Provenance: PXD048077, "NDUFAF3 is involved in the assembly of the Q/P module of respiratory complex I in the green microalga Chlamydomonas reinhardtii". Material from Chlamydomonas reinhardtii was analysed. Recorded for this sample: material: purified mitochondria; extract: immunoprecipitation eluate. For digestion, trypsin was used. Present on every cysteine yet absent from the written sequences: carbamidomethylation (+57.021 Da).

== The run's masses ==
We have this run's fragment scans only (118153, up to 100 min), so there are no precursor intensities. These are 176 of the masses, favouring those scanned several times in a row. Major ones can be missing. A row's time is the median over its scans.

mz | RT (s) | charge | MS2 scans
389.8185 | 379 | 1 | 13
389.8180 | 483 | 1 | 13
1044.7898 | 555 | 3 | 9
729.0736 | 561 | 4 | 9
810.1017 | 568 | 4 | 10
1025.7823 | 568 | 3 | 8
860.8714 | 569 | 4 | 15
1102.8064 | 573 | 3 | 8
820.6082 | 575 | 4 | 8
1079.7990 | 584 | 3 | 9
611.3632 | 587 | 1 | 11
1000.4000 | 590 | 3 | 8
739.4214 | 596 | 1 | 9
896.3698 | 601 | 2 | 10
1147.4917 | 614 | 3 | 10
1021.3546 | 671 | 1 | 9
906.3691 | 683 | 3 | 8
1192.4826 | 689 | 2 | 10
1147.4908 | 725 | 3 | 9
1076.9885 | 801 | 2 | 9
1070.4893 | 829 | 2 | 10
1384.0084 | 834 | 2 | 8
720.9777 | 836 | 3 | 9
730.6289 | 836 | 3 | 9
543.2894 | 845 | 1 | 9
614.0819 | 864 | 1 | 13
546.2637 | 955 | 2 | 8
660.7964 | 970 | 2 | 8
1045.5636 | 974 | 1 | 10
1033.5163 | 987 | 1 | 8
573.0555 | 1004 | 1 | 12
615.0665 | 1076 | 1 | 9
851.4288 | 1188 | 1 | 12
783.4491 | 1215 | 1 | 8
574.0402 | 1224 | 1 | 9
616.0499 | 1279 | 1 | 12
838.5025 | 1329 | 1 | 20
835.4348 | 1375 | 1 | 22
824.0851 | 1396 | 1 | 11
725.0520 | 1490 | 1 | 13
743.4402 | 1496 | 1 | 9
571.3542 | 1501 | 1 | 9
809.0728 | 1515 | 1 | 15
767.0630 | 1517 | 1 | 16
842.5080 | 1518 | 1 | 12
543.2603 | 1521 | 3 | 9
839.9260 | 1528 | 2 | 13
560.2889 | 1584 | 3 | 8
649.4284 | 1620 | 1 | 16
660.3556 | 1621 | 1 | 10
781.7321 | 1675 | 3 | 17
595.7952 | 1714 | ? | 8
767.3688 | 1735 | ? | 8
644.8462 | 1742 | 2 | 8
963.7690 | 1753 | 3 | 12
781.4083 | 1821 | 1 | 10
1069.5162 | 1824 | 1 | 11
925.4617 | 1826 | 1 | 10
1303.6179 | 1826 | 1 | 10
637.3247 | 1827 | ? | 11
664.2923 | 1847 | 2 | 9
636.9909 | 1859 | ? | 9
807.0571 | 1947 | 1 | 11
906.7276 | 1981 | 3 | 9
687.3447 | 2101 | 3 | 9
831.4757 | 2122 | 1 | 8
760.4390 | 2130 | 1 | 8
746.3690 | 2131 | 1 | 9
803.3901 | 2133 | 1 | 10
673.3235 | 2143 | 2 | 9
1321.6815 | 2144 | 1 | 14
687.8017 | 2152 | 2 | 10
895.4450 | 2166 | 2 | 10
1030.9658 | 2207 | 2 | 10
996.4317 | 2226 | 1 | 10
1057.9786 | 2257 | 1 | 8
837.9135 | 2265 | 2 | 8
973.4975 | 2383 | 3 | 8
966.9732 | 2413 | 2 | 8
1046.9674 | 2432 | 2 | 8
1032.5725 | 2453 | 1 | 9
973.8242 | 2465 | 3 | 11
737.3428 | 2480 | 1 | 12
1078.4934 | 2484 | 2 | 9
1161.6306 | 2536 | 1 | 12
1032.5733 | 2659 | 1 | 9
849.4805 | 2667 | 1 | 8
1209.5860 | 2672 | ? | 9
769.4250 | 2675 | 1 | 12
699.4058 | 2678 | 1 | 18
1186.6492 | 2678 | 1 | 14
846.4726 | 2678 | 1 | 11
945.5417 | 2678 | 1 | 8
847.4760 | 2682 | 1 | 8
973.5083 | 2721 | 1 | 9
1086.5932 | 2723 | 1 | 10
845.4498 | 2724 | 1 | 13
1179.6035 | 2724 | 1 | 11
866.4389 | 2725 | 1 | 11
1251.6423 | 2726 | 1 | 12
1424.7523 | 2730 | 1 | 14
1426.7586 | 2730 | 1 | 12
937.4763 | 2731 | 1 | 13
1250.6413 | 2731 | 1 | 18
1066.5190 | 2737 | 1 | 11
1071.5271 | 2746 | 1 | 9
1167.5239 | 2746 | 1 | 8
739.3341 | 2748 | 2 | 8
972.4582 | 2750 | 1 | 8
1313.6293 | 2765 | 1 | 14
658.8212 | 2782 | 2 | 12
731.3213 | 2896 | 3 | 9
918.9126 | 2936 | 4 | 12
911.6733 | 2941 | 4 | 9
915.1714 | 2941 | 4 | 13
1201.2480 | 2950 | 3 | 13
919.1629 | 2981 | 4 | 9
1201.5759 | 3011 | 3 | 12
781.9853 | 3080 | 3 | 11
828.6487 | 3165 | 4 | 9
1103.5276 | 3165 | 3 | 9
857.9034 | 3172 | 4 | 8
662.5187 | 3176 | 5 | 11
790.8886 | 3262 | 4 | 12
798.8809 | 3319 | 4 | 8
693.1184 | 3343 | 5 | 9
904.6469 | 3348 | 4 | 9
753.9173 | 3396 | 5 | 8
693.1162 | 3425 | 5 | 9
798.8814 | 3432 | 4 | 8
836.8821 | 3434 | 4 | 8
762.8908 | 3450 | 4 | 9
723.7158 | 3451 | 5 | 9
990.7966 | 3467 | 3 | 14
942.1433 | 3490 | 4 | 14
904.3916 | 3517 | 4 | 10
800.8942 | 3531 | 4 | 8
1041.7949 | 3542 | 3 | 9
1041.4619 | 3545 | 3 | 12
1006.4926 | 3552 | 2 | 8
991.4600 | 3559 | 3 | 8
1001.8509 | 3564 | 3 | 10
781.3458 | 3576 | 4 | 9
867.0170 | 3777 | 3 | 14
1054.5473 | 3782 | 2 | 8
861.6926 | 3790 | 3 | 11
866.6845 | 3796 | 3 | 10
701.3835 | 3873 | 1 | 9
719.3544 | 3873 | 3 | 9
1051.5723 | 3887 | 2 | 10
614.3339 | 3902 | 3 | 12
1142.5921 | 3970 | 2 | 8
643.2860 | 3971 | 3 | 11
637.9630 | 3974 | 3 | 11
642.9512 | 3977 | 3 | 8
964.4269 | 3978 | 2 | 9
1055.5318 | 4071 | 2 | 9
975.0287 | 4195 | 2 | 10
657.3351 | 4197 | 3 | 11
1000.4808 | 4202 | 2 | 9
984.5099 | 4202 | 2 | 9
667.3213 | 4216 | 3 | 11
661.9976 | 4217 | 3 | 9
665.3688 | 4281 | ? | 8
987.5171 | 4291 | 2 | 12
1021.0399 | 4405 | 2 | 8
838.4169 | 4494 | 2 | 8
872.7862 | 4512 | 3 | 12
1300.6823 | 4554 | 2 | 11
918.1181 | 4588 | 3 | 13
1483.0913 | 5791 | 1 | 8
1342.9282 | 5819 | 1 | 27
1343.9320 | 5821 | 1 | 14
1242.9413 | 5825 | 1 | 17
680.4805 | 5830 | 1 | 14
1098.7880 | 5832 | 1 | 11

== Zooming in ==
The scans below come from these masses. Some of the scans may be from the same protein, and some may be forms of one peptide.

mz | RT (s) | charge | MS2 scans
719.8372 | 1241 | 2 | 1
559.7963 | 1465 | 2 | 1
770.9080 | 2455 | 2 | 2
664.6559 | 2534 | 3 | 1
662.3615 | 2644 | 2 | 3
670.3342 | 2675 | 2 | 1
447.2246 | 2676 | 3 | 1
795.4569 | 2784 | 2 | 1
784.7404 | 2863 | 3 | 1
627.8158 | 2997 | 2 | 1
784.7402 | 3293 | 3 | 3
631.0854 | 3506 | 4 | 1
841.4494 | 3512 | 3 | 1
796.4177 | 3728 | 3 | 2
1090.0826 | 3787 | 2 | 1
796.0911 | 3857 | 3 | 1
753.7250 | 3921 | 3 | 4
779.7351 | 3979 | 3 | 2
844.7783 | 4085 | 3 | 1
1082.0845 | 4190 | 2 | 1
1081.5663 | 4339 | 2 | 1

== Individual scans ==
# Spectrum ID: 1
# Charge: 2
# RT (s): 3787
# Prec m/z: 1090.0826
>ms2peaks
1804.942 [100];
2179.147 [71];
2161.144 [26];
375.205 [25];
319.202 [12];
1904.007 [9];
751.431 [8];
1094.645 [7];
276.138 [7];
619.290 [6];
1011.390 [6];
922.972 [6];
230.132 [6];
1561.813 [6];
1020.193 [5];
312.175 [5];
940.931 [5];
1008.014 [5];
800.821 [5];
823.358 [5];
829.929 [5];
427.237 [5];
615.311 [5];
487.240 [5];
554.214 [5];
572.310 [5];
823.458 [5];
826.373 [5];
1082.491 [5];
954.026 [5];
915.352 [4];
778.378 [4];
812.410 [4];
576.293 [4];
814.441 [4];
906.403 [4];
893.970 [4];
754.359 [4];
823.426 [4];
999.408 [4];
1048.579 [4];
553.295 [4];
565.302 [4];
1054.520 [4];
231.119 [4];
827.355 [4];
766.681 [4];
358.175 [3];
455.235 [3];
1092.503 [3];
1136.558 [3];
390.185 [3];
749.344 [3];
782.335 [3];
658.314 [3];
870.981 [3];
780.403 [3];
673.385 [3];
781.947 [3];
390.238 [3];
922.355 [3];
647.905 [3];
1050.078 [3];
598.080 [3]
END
Possible identities: {"QFVPM(ox)PIEQQTIVVYAATK": "90%"}
From: ATP synthase subunit alpha (atpA, Q96550)
Fragment annotation:
276.14,b2
319.20,y3
358.18,b3-17
375.21,b3
390.24,y4
455.24,b4-17
553.30,y5
619.29,b5
751.43,y7
812.41,b7-17
893.97,y16-18^2+
1804.94,y16
1904.01,y17
2179.15,prec

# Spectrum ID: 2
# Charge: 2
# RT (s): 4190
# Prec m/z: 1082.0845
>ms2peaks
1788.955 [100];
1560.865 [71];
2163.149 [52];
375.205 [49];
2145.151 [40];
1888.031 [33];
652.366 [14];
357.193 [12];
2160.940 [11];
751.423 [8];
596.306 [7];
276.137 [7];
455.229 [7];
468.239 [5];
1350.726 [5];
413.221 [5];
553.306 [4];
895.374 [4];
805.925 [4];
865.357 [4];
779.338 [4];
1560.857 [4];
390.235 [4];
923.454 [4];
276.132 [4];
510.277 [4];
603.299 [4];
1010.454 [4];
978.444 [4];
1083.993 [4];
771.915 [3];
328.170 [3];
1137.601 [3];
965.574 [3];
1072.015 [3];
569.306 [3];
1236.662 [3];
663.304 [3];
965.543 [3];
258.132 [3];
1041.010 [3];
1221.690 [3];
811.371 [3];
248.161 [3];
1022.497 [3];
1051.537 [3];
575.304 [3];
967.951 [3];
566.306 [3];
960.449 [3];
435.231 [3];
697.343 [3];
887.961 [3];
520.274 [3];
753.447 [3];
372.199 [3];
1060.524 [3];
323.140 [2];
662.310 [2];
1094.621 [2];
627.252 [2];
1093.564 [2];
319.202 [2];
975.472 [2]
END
Compared with scan 1, the neutral mass is about 16.00 Da lighter. Recurring here: that scan's b2, b3, y3, y4, y5 and y7. Moved by the same mass: scan 1's b5 to 603.30, y16 to 1788.96, y17 to 1888.03.
Possible identities: {"QFVPMPIEQQTIVVYAATK": "99%"}
From: ATP synthase subunit alpha (atpA, Q96550)
Fragment annotation:
248.16,y2
276.13,b2
319.20,y3
328.17,internal-VPM
357.19,b3-18
375.21,b3
390.24,y4
455.23,b4-17
553.31,y5
575.30,a5
596.31,internal-PIEQQ
603.30,b5
652.37,y6
751.42,y7
965.57,y9
1221.69,y11
1350.73,y12
1560.87,y14
1788.96,y16
1888.03,y17
2163.15,prec

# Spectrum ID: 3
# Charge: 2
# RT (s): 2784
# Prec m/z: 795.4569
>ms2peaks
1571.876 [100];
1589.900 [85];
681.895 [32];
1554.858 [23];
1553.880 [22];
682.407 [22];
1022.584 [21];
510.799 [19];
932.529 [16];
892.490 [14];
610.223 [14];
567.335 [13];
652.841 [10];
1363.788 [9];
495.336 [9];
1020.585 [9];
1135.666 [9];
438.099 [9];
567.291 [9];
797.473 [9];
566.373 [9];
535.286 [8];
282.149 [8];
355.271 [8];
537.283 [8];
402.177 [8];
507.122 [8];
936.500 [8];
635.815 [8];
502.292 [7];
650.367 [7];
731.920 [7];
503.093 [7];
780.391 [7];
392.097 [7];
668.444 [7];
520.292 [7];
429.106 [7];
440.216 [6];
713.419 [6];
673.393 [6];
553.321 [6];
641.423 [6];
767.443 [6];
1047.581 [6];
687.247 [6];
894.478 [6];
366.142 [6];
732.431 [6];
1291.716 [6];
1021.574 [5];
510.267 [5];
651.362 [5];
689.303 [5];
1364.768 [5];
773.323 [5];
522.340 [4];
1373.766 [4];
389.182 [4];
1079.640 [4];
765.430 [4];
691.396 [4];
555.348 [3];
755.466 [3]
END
Possible identities: {"QVAGTLKLELAQYR": "99%"}
From: ATP synthase subunit alpha (atpA, Q96550)
Fragment annotation:
282.15,b3-17
440.22,b5-17
502.29,y8-17^2+
510.80,y8^2+
537.28,y4
567.34,y9^2+
650.37,y5
681.90,y12^2+
892.49,y7
1020.59,y8
1291.72,y11
1589.90,prec

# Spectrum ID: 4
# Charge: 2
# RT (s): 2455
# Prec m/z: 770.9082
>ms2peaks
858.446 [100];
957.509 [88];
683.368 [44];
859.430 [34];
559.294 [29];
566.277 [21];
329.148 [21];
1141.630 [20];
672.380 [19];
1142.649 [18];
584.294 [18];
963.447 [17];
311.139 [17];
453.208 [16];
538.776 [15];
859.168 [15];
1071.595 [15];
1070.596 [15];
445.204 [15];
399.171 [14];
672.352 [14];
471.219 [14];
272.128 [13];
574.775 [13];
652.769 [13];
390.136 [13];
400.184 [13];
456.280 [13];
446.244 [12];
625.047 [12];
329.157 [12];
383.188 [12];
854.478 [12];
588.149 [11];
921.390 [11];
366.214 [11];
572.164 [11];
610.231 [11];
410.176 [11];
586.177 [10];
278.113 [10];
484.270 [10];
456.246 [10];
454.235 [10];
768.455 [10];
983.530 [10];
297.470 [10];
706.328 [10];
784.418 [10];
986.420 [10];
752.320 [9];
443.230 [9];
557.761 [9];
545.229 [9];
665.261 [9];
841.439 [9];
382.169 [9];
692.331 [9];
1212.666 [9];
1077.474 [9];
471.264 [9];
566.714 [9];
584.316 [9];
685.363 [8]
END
Possible identities: {"EAQAALVGELGGAAGAR": "90%"}
From: Tr-type G domain-containing protein (CHLRE_11g467553v5, A0A2K3D792)
Fragment annotation:
311.14,b3-18
329.15,b3
382.17,b4-18
400.18,b4
453.21,b5-18
471.22,b5
559.29,y7
584.29,b6
672.38,y8
683.37,b7
858.45,y10
957.51,y11
1070.60,y12
1071.60,y12 iso1
1141.63,y13
1212.67,y14

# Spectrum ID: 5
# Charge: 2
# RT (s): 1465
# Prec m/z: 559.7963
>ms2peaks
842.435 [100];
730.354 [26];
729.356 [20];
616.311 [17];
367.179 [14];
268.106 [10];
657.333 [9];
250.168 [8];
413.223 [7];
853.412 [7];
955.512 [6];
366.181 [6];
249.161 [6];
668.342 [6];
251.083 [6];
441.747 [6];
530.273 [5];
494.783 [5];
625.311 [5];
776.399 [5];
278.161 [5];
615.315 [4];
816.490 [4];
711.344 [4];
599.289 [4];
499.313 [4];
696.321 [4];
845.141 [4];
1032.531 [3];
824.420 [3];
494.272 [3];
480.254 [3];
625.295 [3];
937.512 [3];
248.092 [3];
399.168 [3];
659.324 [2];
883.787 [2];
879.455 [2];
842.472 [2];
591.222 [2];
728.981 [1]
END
Possible identities: {"YLINH(ox)VSEK": "90%"}
From: ATP synthase subunit alpha (atpA, Q96550)
Fragment annotation:
249.16,a2
268.11,internal-NH(ox)
413.22,b7-18^2+
480.25,internal-INH(ox)V
494.27,internal-LINH(ox)
615.32,y5
657.33,b5
711.34,y6-18
729.36,y6
824.42,y7-18
842.44,y7
937.51,y8-18
955.51,y8

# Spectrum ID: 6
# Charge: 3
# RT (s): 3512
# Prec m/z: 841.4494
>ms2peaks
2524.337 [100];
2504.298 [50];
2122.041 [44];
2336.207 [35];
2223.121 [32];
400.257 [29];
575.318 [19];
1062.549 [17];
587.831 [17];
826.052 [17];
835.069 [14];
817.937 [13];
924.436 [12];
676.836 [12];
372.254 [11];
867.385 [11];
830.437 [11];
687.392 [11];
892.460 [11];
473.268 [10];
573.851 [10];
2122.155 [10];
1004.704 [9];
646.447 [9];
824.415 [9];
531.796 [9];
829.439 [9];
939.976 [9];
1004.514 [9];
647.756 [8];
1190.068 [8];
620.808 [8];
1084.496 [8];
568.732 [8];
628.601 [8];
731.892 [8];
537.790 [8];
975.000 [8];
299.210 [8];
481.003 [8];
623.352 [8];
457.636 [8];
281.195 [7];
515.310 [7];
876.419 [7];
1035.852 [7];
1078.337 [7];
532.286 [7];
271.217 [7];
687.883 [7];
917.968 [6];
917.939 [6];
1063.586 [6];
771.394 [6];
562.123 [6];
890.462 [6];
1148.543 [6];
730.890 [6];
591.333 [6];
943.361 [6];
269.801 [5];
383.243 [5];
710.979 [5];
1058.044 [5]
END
Possible identities: {"GKITPEINAHLAQQMSN(deam)LPVMTK": "60%", "GKITPEINAHLAQQMSNLPVMTK as its M+1 isotope": "15%", "anything else": "25%"}
From: ATP synthase subunit alpha (atpA, Q96550), if the peptide is right
Fragment annotation, taking the likeliest candidate:
271.22,a3
281.20,b3-18
299.21,b3
400.26,b4
575.32,y5
587.83,b11^2+
623.35,b12^2+
687.39,b13^2+
890.46,y8
892.46,y16^2+
917.97,b17^2+
939.98,y17-18^2+
1004.51,y18-18^2+

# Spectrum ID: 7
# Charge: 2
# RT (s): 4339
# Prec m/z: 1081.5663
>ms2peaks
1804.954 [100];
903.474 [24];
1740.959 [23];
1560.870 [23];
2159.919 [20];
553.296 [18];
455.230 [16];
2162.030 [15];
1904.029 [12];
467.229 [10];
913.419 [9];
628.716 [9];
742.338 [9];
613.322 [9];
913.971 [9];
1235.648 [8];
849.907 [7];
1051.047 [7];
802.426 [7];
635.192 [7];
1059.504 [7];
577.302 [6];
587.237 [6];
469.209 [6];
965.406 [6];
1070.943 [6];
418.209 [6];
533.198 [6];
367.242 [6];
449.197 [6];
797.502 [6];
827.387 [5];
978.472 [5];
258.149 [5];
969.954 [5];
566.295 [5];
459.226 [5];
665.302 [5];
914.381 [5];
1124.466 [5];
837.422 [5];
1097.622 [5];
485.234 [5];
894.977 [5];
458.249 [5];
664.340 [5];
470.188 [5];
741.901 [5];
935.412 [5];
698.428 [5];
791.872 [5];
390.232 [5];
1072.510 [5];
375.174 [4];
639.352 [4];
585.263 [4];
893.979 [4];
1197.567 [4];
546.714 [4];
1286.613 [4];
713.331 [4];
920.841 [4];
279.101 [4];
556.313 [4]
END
Compared with scan 1, the neutral mass is about 17.03 Da lighter. Shared peaks include that scan's y4, y5, y16 and y17.
Possible identities: {"(pyro)-QFVPM(ox)PIEQQTIVVYAATK": "90%"}
From: ATP synthase subunit alpha (atpA, Q96550)
Fragment annotation:
390.23,y4
455.23,b4
553.30,y5
893.98,y16-18^2+
1197.57,b10
1560.87,y14
1740.96,y16-64
1804.95,y16
1904.03,y17

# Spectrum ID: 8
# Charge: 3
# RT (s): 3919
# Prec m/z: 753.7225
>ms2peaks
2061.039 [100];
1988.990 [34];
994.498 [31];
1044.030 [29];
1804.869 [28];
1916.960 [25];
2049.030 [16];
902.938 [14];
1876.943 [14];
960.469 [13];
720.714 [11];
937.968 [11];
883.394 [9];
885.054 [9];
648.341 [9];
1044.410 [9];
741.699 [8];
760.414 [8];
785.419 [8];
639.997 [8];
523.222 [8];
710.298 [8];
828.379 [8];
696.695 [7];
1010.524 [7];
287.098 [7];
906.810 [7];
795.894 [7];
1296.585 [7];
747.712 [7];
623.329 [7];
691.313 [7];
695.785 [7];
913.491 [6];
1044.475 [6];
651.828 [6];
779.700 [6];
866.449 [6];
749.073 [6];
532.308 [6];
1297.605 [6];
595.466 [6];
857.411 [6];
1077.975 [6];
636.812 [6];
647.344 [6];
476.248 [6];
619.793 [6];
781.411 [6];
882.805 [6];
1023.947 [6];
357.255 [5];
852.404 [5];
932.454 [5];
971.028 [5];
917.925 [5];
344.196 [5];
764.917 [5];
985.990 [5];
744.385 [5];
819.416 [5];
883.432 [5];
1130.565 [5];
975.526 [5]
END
Possible identities: {"TAVALDCILHQNYLN(deam)GLTNK": "85%", "anything else": "15%"}
From: ATP synthase subunit alpha (atpA, Q96550)
Fragment annotation:
344.20,y3-18
532.31,y5
647.34,y6
651.83,y11^2+
747.71,prec-18^3+
760.41,y7
764.92,y13^2+
985.99,y17-17^2+
994.50,y17^2+
1044.03,y18^2+
1916.96,y16

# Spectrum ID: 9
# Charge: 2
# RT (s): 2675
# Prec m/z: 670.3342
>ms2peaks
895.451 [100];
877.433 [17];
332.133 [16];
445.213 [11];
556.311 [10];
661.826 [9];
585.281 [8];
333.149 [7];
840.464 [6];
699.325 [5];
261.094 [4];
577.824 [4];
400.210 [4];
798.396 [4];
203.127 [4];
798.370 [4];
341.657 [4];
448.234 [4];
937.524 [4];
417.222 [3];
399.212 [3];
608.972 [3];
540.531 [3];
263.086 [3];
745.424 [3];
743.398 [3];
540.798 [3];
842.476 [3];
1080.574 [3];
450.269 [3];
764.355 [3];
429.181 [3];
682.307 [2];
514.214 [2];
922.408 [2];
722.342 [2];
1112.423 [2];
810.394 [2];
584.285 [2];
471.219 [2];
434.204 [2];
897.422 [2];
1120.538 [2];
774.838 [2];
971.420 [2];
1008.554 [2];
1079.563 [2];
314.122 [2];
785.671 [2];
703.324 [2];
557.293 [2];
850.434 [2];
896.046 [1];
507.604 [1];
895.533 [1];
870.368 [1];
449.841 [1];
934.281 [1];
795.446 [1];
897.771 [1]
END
Possible identities: {"EMALPVNWSHR": "99%"}
From: Flagellar radial spoke protein 6 (RSP6, Q01657)
Fragment annotation:
261.09,b2
314.12,b3-18
332.13,b3
341.66,y5-17^2+
399.21,y3
445.21,b4
448.23,y7^2+
584.29,internal-PVNWS
585.28,y4
661.83,prec-17^2+
682.31,y5-17
699.33,y5
798.40,y6
877.43,y7-18
895.45,y7
1008.55,y8
1079.56,y9

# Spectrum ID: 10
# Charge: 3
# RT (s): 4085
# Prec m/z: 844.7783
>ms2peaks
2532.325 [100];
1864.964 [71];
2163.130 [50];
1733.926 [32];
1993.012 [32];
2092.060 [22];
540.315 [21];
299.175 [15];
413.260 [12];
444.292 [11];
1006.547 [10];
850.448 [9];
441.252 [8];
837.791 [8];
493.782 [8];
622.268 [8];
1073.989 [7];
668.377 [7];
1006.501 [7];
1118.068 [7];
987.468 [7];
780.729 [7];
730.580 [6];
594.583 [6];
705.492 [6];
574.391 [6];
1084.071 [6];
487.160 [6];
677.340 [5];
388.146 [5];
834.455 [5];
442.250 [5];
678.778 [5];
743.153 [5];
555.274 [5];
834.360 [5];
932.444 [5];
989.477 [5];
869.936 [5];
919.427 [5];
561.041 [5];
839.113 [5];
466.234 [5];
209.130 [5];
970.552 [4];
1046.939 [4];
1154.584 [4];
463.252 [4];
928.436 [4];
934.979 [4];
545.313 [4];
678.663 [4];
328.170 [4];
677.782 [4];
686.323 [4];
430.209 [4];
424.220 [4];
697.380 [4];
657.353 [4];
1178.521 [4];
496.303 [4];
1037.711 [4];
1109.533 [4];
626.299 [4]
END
Possible identities: {"LNAAAVQMPIGLEDAHSGVVDLVGR": "90%"}
From: Tr-type G domain-containing protein (CHLRE_11g467553v5, A0A2K3D792)
Fragment annotation:
299.18,b3
424.22,b5-17
441.25,b5
442.25,y9-18^2+
444.29,y4
540.32,b6
668.38,b7
677.34,y13^2+
839.11,prec-17^3+
1733.93,y17
1864.96,y18
1993.01,y19
2092.06,y20
2163.13,y21
2532.33,prec

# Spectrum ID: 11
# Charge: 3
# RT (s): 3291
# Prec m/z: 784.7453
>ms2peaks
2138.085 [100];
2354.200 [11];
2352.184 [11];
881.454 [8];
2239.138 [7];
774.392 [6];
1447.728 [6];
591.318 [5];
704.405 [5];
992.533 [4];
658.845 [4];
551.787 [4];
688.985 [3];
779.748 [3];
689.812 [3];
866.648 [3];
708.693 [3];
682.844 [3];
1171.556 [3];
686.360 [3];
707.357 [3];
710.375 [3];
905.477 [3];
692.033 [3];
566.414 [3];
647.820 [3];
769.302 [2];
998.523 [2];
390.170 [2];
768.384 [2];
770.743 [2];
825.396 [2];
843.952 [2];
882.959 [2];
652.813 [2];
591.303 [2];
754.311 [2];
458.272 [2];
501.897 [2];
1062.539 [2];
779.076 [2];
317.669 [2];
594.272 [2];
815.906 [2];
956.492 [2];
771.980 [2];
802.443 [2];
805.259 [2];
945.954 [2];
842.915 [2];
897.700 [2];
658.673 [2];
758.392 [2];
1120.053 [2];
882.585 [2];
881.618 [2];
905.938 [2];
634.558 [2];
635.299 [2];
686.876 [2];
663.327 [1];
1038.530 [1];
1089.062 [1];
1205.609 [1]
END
Possible identities: {"ITPEINAHLAQQMSNLPVM(ox)TK": "90%"}
From: ATP synthase subunit alpha (atpA, Q96550)
Fragment annotation:
591.32,y5
658.85,b12^2+
704.41,y6
779.08,prec-17^3+
815.91,b15-18^2+
842.92,y15^2+
881.45,b16^2+
905.48,y8
956.49,y17^2+
1120.05,y20^2+
1447.73,b13
2138.09,y19
2239.14,y20

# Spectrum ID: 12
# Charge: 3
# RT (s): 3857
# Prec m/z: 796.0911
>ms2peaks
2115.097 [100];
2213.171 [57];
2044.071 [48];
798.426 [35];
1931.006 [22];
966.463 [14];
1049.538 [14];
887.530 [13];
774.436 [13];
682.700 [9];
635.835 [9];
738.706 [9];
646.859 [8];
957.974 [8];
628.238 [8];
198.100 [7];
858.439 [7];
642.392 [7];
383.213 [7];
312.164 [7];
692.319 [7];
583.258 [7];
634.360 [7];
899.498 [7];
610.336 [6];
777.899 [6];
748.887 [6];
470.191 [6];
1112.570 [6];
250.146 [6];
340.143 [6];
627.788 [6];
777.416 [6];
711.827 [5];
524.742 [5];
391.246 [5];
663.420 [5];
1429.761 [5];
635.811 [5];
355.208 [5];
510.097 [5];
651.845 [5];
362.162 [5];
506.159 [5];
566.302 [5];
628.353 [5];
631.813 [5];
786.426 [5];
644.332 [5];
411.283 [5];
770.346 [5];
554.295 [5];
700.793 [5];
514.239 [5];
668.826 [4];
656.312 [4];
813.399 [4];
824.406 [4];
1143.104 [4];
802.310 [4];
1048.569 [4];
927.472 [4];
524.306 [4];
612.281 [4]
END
Compared with scan 8, this peptide measures about 127.11 Da heavier. Shifted by that mass: scan 8's y6 to 774.44 (y7 here), y7 to 887.53 (y8 here), y16 to 2044.07 (y17 here).
Possible identities: {"TAVALDCILHQNYLNGLTNKK": "90%"}
From: ATP synthase subunit alpha (atpA, Q96550)
Fragment annotation:
642.39,y6-18
646.86,y11^2+
668.83,b12^2+
774.44,y7
887.53,y8
1049.54,y18-17^2+
1143.10,y20^2+
1429.76,y12
1931.01,y16
2044.07,y17
2115.10,y18

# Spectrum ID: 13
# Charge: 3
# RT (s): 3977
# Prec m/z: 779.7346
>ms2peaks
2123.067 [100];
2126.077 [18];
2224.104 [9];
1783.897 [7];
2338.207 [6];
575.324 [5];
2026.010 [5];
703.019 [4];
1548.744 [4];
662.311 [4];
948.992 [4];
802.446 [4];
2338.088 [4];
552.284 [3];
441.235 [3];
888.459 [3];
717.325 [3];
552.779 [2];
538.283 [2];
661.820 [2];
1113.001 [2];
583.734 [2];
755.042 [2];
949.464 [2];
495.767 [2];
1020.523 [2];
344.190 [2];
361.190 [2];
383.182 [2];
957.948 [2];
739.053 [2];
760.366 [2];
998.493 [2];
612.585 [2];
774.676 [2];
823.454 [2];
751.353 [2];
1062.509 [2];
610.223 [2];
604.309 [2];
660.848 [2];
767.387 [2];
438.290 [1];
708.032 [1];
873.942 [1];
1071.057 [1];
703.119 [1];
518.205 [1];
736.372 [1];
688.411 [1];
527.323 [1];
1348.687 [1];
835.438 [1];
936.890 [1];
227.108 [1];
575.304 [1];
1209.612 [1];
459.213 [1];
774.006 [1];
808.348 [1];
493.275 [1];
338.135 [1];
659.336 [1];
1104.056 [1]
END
Compared with scan 11, this peptide measures about 15.03 Da lighter. Shifted by that mass, divided by the ion's charge: that scan's y17^2+ to 948.99, y19 to 2123.07, y20 to 2224.10.
Possible identities: {"ITPEIN(deam)AHLAQQMSNLPVMTK": "70%", "ITPEINAHLAQ(deam)QMSNLPVMTK": "10%", "ITPEINAHLAQQ(deam)MSNLPVMTK": "10%"}
From: ATP synthase subunit alpha (atpA, Q96550)
Fragment annotation, taking the likeliest candidate:
361.19,y3-18
441.24,b4
495.77,b9^2+
575.32,y5
659.34,b12^2+
688.41,y6
802.45,y7
948.99,y17^2+
1020.52,y9
1104.06,y20-17^2+
1783.90,y16
2026.01,y18
2123.07,y19
2224.10,y20

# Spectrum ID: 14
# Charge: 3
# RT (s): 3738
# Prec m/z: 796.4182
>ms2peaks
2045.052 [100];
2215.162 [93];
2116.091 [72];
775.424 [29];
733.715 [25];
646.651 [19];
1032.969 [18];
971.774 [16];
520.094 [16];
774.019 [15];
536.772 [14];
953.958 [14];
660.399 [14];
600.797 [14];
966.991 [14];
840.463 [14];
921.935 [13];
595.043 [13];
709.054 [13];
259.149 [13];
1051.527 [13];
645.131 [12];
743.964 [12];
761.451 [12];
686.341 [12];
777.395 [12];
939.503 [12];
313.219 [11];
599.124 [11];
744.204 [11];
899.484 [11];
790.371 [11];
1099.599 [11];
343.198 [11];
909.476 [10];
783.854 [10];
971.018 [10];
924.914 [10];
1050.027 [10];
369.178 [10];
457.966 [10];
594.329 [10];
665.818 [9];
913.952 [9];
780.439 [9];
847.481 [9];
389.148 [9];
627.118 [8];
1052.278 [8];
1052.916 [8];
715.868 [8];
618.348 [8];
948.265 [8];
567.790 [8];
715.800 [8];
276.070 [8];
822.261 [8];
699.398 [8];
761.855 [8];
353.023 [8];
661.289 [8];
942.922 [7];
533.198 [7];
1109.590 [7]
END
Possible identities: {"TAVALDCILHQNYLN(deam)GLTNKK": "45%", "anything else": "55%"}
From: ATP synthase subunit alpha (atpA, Q96550), if the peptide is right
Fragment annotation:
343.20,b4
389.15,internal-LDC
660.40,y6
715.87,y12^2+
775.42,y7
939.50,b9-18
1050.03,y18-17^2+
2045.05,y17
2116.09,y18
2215.16,y19

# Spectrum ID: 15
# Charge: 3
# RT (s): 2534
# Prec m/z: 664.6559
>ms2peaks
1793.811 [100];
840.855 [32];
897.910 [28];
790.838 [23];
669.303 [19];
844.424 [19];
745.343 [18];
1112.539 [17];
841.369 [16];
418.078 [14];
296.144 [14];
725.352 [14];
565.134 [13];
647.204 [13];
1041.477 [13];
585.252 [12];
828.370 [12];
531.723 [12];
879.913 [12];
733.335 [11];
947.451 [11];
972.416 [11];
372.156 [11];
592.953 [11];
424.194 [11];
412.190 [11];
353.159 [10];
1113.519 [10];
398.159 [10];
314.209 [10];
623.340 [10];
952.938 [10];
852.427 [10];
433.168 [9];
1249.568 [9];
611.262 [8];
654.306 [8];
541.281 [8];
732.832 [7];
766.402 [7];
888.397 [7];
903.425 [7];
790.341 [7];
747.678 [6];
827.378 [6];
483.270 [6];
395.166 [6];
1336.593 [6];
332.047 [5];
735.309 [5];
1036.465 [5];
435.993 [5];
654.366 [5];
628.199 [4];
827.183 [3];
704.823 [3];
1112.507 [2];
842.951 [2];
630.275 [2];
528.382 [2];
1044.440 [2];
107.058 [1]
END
Possible identities: {"VVLTDGASHAVDSSEMAFR": "99%"}
From: Tr-type G domain-containing protein (CHLRE_11g467553v5, A0A2K3D792)
Fragment annotation:
314.21,internal-VLT
353.16,internal-GASH
732.83,y14^2+
733.34,y14^2+ iso1
790.34,y15^2+
827.38,y7
840.86,y16^2+
888.40,y17-18^2+
1041.48,y9
1112.51,y10
1249.57,y11
1336.59,y12
1793.81,y17

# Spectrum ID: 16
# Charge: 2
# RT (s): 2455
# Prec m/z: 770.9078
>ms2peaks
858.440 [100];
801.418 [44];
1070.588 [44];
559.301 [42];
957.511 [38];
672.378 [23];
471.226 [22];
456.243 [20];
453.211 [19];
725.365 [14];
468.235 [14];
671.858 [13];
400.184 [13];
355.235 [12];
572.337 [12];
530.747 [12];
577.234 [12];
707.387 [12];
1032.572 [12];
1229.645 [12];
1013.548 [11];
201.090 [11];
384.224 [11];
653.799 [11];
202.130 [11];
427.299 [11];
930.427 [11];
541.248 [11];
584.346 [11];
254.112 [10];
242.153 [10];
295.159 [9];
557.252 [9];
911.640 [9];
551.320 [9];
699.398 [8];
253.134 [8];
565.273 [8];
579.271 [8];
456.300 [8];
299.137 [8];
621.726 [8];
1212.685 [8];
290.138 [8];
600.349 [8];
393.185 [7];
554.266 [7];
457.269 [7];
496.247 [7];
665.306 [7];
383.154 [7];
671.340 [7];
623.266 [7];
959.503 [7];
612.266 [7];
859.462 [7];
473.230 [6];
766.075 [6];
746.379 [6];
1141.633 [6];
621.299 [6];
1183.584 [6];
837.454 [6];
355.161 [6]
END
Same precursor as scan 4 and at about the same time. Recurring here: scan 4's b5, y7, y8, y10, y11, y12, y13 and y14.
Possible identities: {"EAQAALVGELGGAAGAR": "99%"}
From: Tr-type G domain-containing protein (CHLRE_11g467553v5, A0A2K3D792)
Fragment annotation:
201.09,b2
355.24,internal-AALV
383.15,b4-17
384.22,internal-QAAL
400.18,b4
453.21,b5-18
471.23,b5
559.30,y7
672.38,y8
801.42,y9
858.44,y10
957.51,y11
1070.59,y12
1141.63,y13
1212.69,y14

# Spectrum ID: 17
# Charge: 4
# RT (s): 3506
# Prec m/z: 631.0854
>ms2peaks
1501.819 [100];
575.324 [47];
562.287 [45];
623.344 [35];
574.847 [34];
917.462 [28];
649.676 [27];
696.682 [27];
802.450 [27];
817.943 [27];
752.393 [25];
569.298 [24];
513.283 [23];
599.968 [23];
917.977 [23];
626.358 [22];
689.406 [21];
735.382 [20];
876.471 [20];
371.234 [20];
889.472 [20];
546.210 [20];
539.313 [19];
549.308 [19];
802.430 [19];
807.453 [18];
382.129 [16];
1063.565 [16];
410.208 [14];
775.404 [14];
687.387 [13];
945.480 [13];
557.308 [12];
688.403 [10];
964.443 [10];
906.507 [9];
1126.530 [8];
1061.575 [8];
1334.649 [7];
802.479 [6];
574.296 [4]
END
Possible identities: {"GKITPEINAHLAQQMSNLPVMTK": "90%"}
From: ATP synthase subunit alpha (atpA, Q96550)
Fragment annotation:
557.31,y5-18
575.32,y5
623.34,b12^2+
626.36,b6
649.68,b18^3+
687.39,b13^2+
688.40,y6
802.45,y7
889.47,y8
906.51,b9-18
917.46,b17^2+
1061.58,b10
1063.57,b20-17^2+
1501.82,b14

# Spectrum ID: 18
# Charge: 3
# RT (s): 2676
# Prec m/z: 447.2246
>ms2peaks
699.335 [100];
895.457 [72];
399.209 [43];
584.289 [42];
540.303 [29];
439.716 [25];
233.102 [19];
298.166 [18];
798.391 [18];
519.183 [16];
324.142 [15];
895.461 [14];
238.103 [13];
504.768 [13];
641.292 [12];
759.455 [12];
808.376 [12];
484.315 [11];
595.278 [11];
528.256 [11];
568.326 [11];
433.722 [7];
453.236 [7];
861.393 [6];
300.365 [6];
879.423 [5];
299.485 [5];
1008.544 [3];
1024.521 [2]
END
Same neutral mass as scan 9, in a different charge state and at about the same time. Shared peaks include scan 9's y3, y5, y6, y7 and y8.
Possible identities: {"EMALPVNWSHR": "99%"}
From: Flagellar radial spoke protein 6 (RSP6, Q01657)
Fragment annotation:
399.21,y3
439.72,y7-17^2+
504.77,y8^2+
699.34,y5
798.39,y6
895.46,y7
1008.54,y8

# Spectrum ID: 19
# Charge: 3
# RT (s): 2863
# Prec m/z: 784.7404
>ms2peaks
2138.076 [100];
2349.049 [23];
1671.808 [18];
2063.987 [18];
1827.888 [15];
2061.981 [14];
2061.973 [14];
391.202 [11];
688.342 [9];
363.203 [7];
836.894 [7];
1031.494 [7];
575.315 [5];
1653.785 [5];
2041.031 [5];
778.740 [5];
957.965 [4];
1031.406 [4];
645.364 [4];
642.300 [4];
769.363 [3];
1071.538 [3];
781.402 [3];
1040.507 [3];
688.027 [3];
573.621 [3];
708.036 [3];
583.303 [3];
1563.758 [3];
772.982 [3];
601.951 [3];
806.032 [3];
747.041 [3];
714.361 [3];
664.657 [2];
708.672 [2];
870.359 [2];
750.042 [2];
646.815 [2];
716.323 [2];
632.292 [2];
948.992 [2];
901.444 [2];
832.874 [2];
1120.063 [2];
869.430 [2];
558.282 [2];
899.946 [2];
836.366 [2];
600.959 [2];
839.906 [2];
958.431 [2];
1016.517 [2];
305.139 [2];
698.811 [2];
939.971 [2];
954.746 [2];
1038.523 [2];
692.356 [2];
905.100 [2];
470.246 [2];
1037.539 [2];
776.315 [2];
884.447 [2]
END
Possible identities: {"ITPEINAHLAQQM(ox)SNLPVMTK": "90%"}
From: ATP synthase subunit alpha (atpA, Q96550)
Fragment annotation:
575.32,y5
646.82,y11^2+
747.04,y20^3+
778.74,prec-18^3+
899.95,y16^2+
1120.06,y20^2+
2041.03,y18
2138.08,y19

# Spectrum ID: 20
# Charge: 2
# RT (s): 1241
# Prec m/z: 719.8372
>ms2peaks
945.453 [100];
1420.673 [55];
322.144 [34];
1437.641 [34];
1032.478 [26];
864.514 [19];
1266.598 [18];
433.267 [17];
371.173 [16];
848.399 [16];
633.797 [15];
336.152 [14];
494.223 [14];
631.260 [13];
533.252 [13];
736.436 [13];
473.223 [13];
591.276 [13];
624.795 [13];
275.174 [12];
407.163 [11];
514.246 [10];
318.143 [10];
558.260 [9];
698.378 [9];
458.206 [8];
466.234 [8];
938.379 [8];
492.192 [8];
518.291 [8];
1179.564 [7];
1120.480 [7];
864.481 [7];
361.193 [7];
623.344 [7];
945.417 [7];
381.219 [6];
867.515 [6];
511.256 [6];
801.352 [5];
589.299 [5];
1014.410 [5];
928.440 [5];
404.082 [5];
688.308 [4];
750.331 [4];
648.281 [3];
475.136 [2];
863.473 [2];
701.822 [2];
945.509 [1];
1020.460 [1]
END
Possible identities: {"ATSFSPVTDEEQK": "99%"}
From: Tr-type G domain-containing protein (CHLRE_11g467553v5, A0A2K3D792)
Fragment annotation:
275.17,y2
318.14,internal-TSF-18
336.15,internal-TSF
473.22,y8^2+
494.22,b5
533.25,y4
591.28,b6
624.80,y11-18^2+
631.26,y5-17
633.80,y11^2+
648.28,y5
848.40,y7
928.44,y8-17
945.45,y8
1032.48,y9
1179.56,y10
1266.60,y11

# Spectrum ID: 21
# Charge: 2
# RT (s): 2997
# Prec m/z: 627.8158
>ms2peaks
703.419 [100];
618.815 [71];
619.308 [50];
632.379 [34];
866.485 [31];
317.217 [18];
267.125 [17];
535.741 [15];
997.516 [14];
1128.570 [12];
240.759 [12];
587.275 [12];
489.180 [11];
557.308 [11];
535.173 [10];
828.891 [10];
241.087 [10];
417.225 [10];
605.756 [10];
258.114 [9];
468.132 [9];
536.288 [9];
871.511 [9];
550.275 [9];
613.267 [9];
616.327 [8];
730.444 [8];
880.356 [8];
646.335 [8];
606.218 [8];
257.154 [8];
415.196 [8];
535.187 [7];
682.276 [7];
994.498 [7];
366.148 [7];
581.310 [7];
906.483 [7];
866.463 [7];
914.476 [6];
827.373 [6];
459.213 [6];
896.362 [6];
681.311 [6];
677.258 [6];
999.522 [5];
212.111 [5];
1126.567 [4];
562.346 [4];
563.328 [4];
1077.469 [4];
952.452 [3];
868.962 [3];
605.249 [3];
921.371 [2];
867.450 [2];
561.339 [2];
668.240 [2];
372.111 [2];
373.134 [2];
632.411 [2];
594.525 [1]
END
Possible identities: {"QEMYAAMLAVK": "99%"}
From: Flagellar radial spoke protein 6 (RSP6, Q01657)
Fragment annotation:
317.22,y3
366.15,internal-MYA
535.19,b4-17
561.34,y5
605.25,b5-18
606.22,b5-17
618.82,prec-18^2+
619.31,prec-17^2+
632.38,y6
677.26,b6-17
703.42,y7
866.49,y8
921.37,b8-17
997.52,y9
1126.57,y10

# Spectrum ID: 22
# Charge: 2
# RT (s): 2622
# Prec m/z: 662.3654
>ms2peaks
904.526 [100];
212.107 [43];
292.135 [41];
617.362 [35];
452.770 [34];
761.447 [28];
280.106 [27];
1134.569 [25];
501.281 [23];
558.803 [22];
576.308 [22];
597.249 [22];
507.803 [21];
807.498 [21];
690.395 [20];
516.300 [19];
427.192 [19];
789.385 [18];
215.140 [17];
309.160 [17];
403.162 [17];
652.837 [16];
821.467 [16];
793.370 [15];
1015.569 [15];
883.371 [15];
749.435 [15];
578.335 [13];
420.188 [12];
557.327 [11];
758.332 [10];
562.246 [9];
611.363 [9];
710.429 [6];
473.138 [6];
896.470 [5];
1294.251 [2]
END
Possible identities: {"QYQPPVIH(ox)LGR": "70%", "anything else": "30%"}
From: ATP synthase subunit alpha (atpA, Q96550), if the peptide is right
Fragment annotation:
292.14,b2
403.16,b3-17
420.19,b3
452.77,y8^2+
611.36,y5
710.43,y6
807.50,y7
904.53,y8
1015.57,y9-17

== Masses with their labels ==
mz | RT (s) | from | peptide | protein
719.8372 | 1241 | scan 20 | ATSFSPVTDEEQK | Tr-type G domain-containing protein (A0A2K3D792)
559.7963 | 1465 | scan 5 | YLINH(ox)VSEK | atpA
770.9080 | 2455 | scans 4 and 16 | EAQAALVGELGGAAGAR | Tr-type G domain-containing protein (A0A2K3D792)
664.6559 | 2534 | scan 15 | VVLTDGASHAVDSSEMAFR | Tr-type G domain-containing protein (A0A2K3D792)
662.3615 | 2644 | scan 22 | QYQPPVIH(ox)LGR (uncertain) | atpA, if the peptide is right
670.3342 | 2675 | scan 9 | EMALPVNWSHR | RSP6
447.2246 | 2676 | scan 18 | EMALPVNWSHR | RSP6
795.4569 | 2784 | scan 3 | QVAGTLKLELAQYR | atpA
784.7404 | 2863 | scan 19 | ITPEINAHLAQQM(ox)SNLPVMTK | atpA
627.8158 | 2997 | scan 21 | QEMYAAMLAVK | RSP6
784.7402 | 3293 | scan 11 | ITPEINAHLAQQMSNLPVM(ox)TK | atpA
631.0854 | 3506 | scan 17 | GKITPEINAHLAQQMSNLPVMTK | atpA
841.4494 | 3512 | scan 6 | GKITPEINAHLAQQMSN(deam)LPVMTK (uncertain) | atpA, if the peptide is right
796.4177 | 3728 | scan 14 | TAVALDCILHQNYLN(deam)GLTNKK (only a guess) | atpA, if the peptide is right
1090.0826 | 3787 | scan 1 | QFVPM(ox)PIEQQTIVVYAATK | atpA
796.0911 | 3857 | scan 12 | TAVALDCILHQNYLNGLTNKK | atpA
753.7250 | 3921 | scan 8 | TAVALDCILHQNYLN(deam)GLTNK | atpA
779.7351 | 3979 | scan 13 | ITPEIN(deam)AHLAQQMSNLPVMTK (site uncertain) | atpA
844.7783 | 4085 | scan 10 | LNAAAVQMPIGLEDAHSGVVDLVGR | Tr-type G domain-containing protein (A0A2K3D792)
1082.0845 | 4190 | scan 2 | QFVPMPIEQQTIVVYAATK | atpA
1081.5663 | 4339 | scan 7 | (pyro)-QFVPM(ox)PIEQQTIVVYAATK | atpA

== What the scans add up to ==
- Scans 1, 2, 3, 5, 7, 8, 11, 12, 13, 17 and 19: 7 peptides of ATP synthase subunit alpha (atpA, Q96550). These scans cover residues 64-72, 239-259, 448-461, 495-513 and 547-569 of its 569 residues. Scans 6, 14 and 22 may belong here too.
- Scans 4, 10, 15, 16 and 20: 4 peptides of Tr-type G domain-containing protein (CHLRE_11g467553v5, A0A2K3D792). These scans cover residues 51-63, 218-242, 458-476 and 499-515 of its 520 residues.
- Scans 9, 18 and 21: 2 peptides of Flagellar radial spoke protein 6 (RSP6, Q01657). These scans cover residues 127-137 and 292-302 of its 459 residues.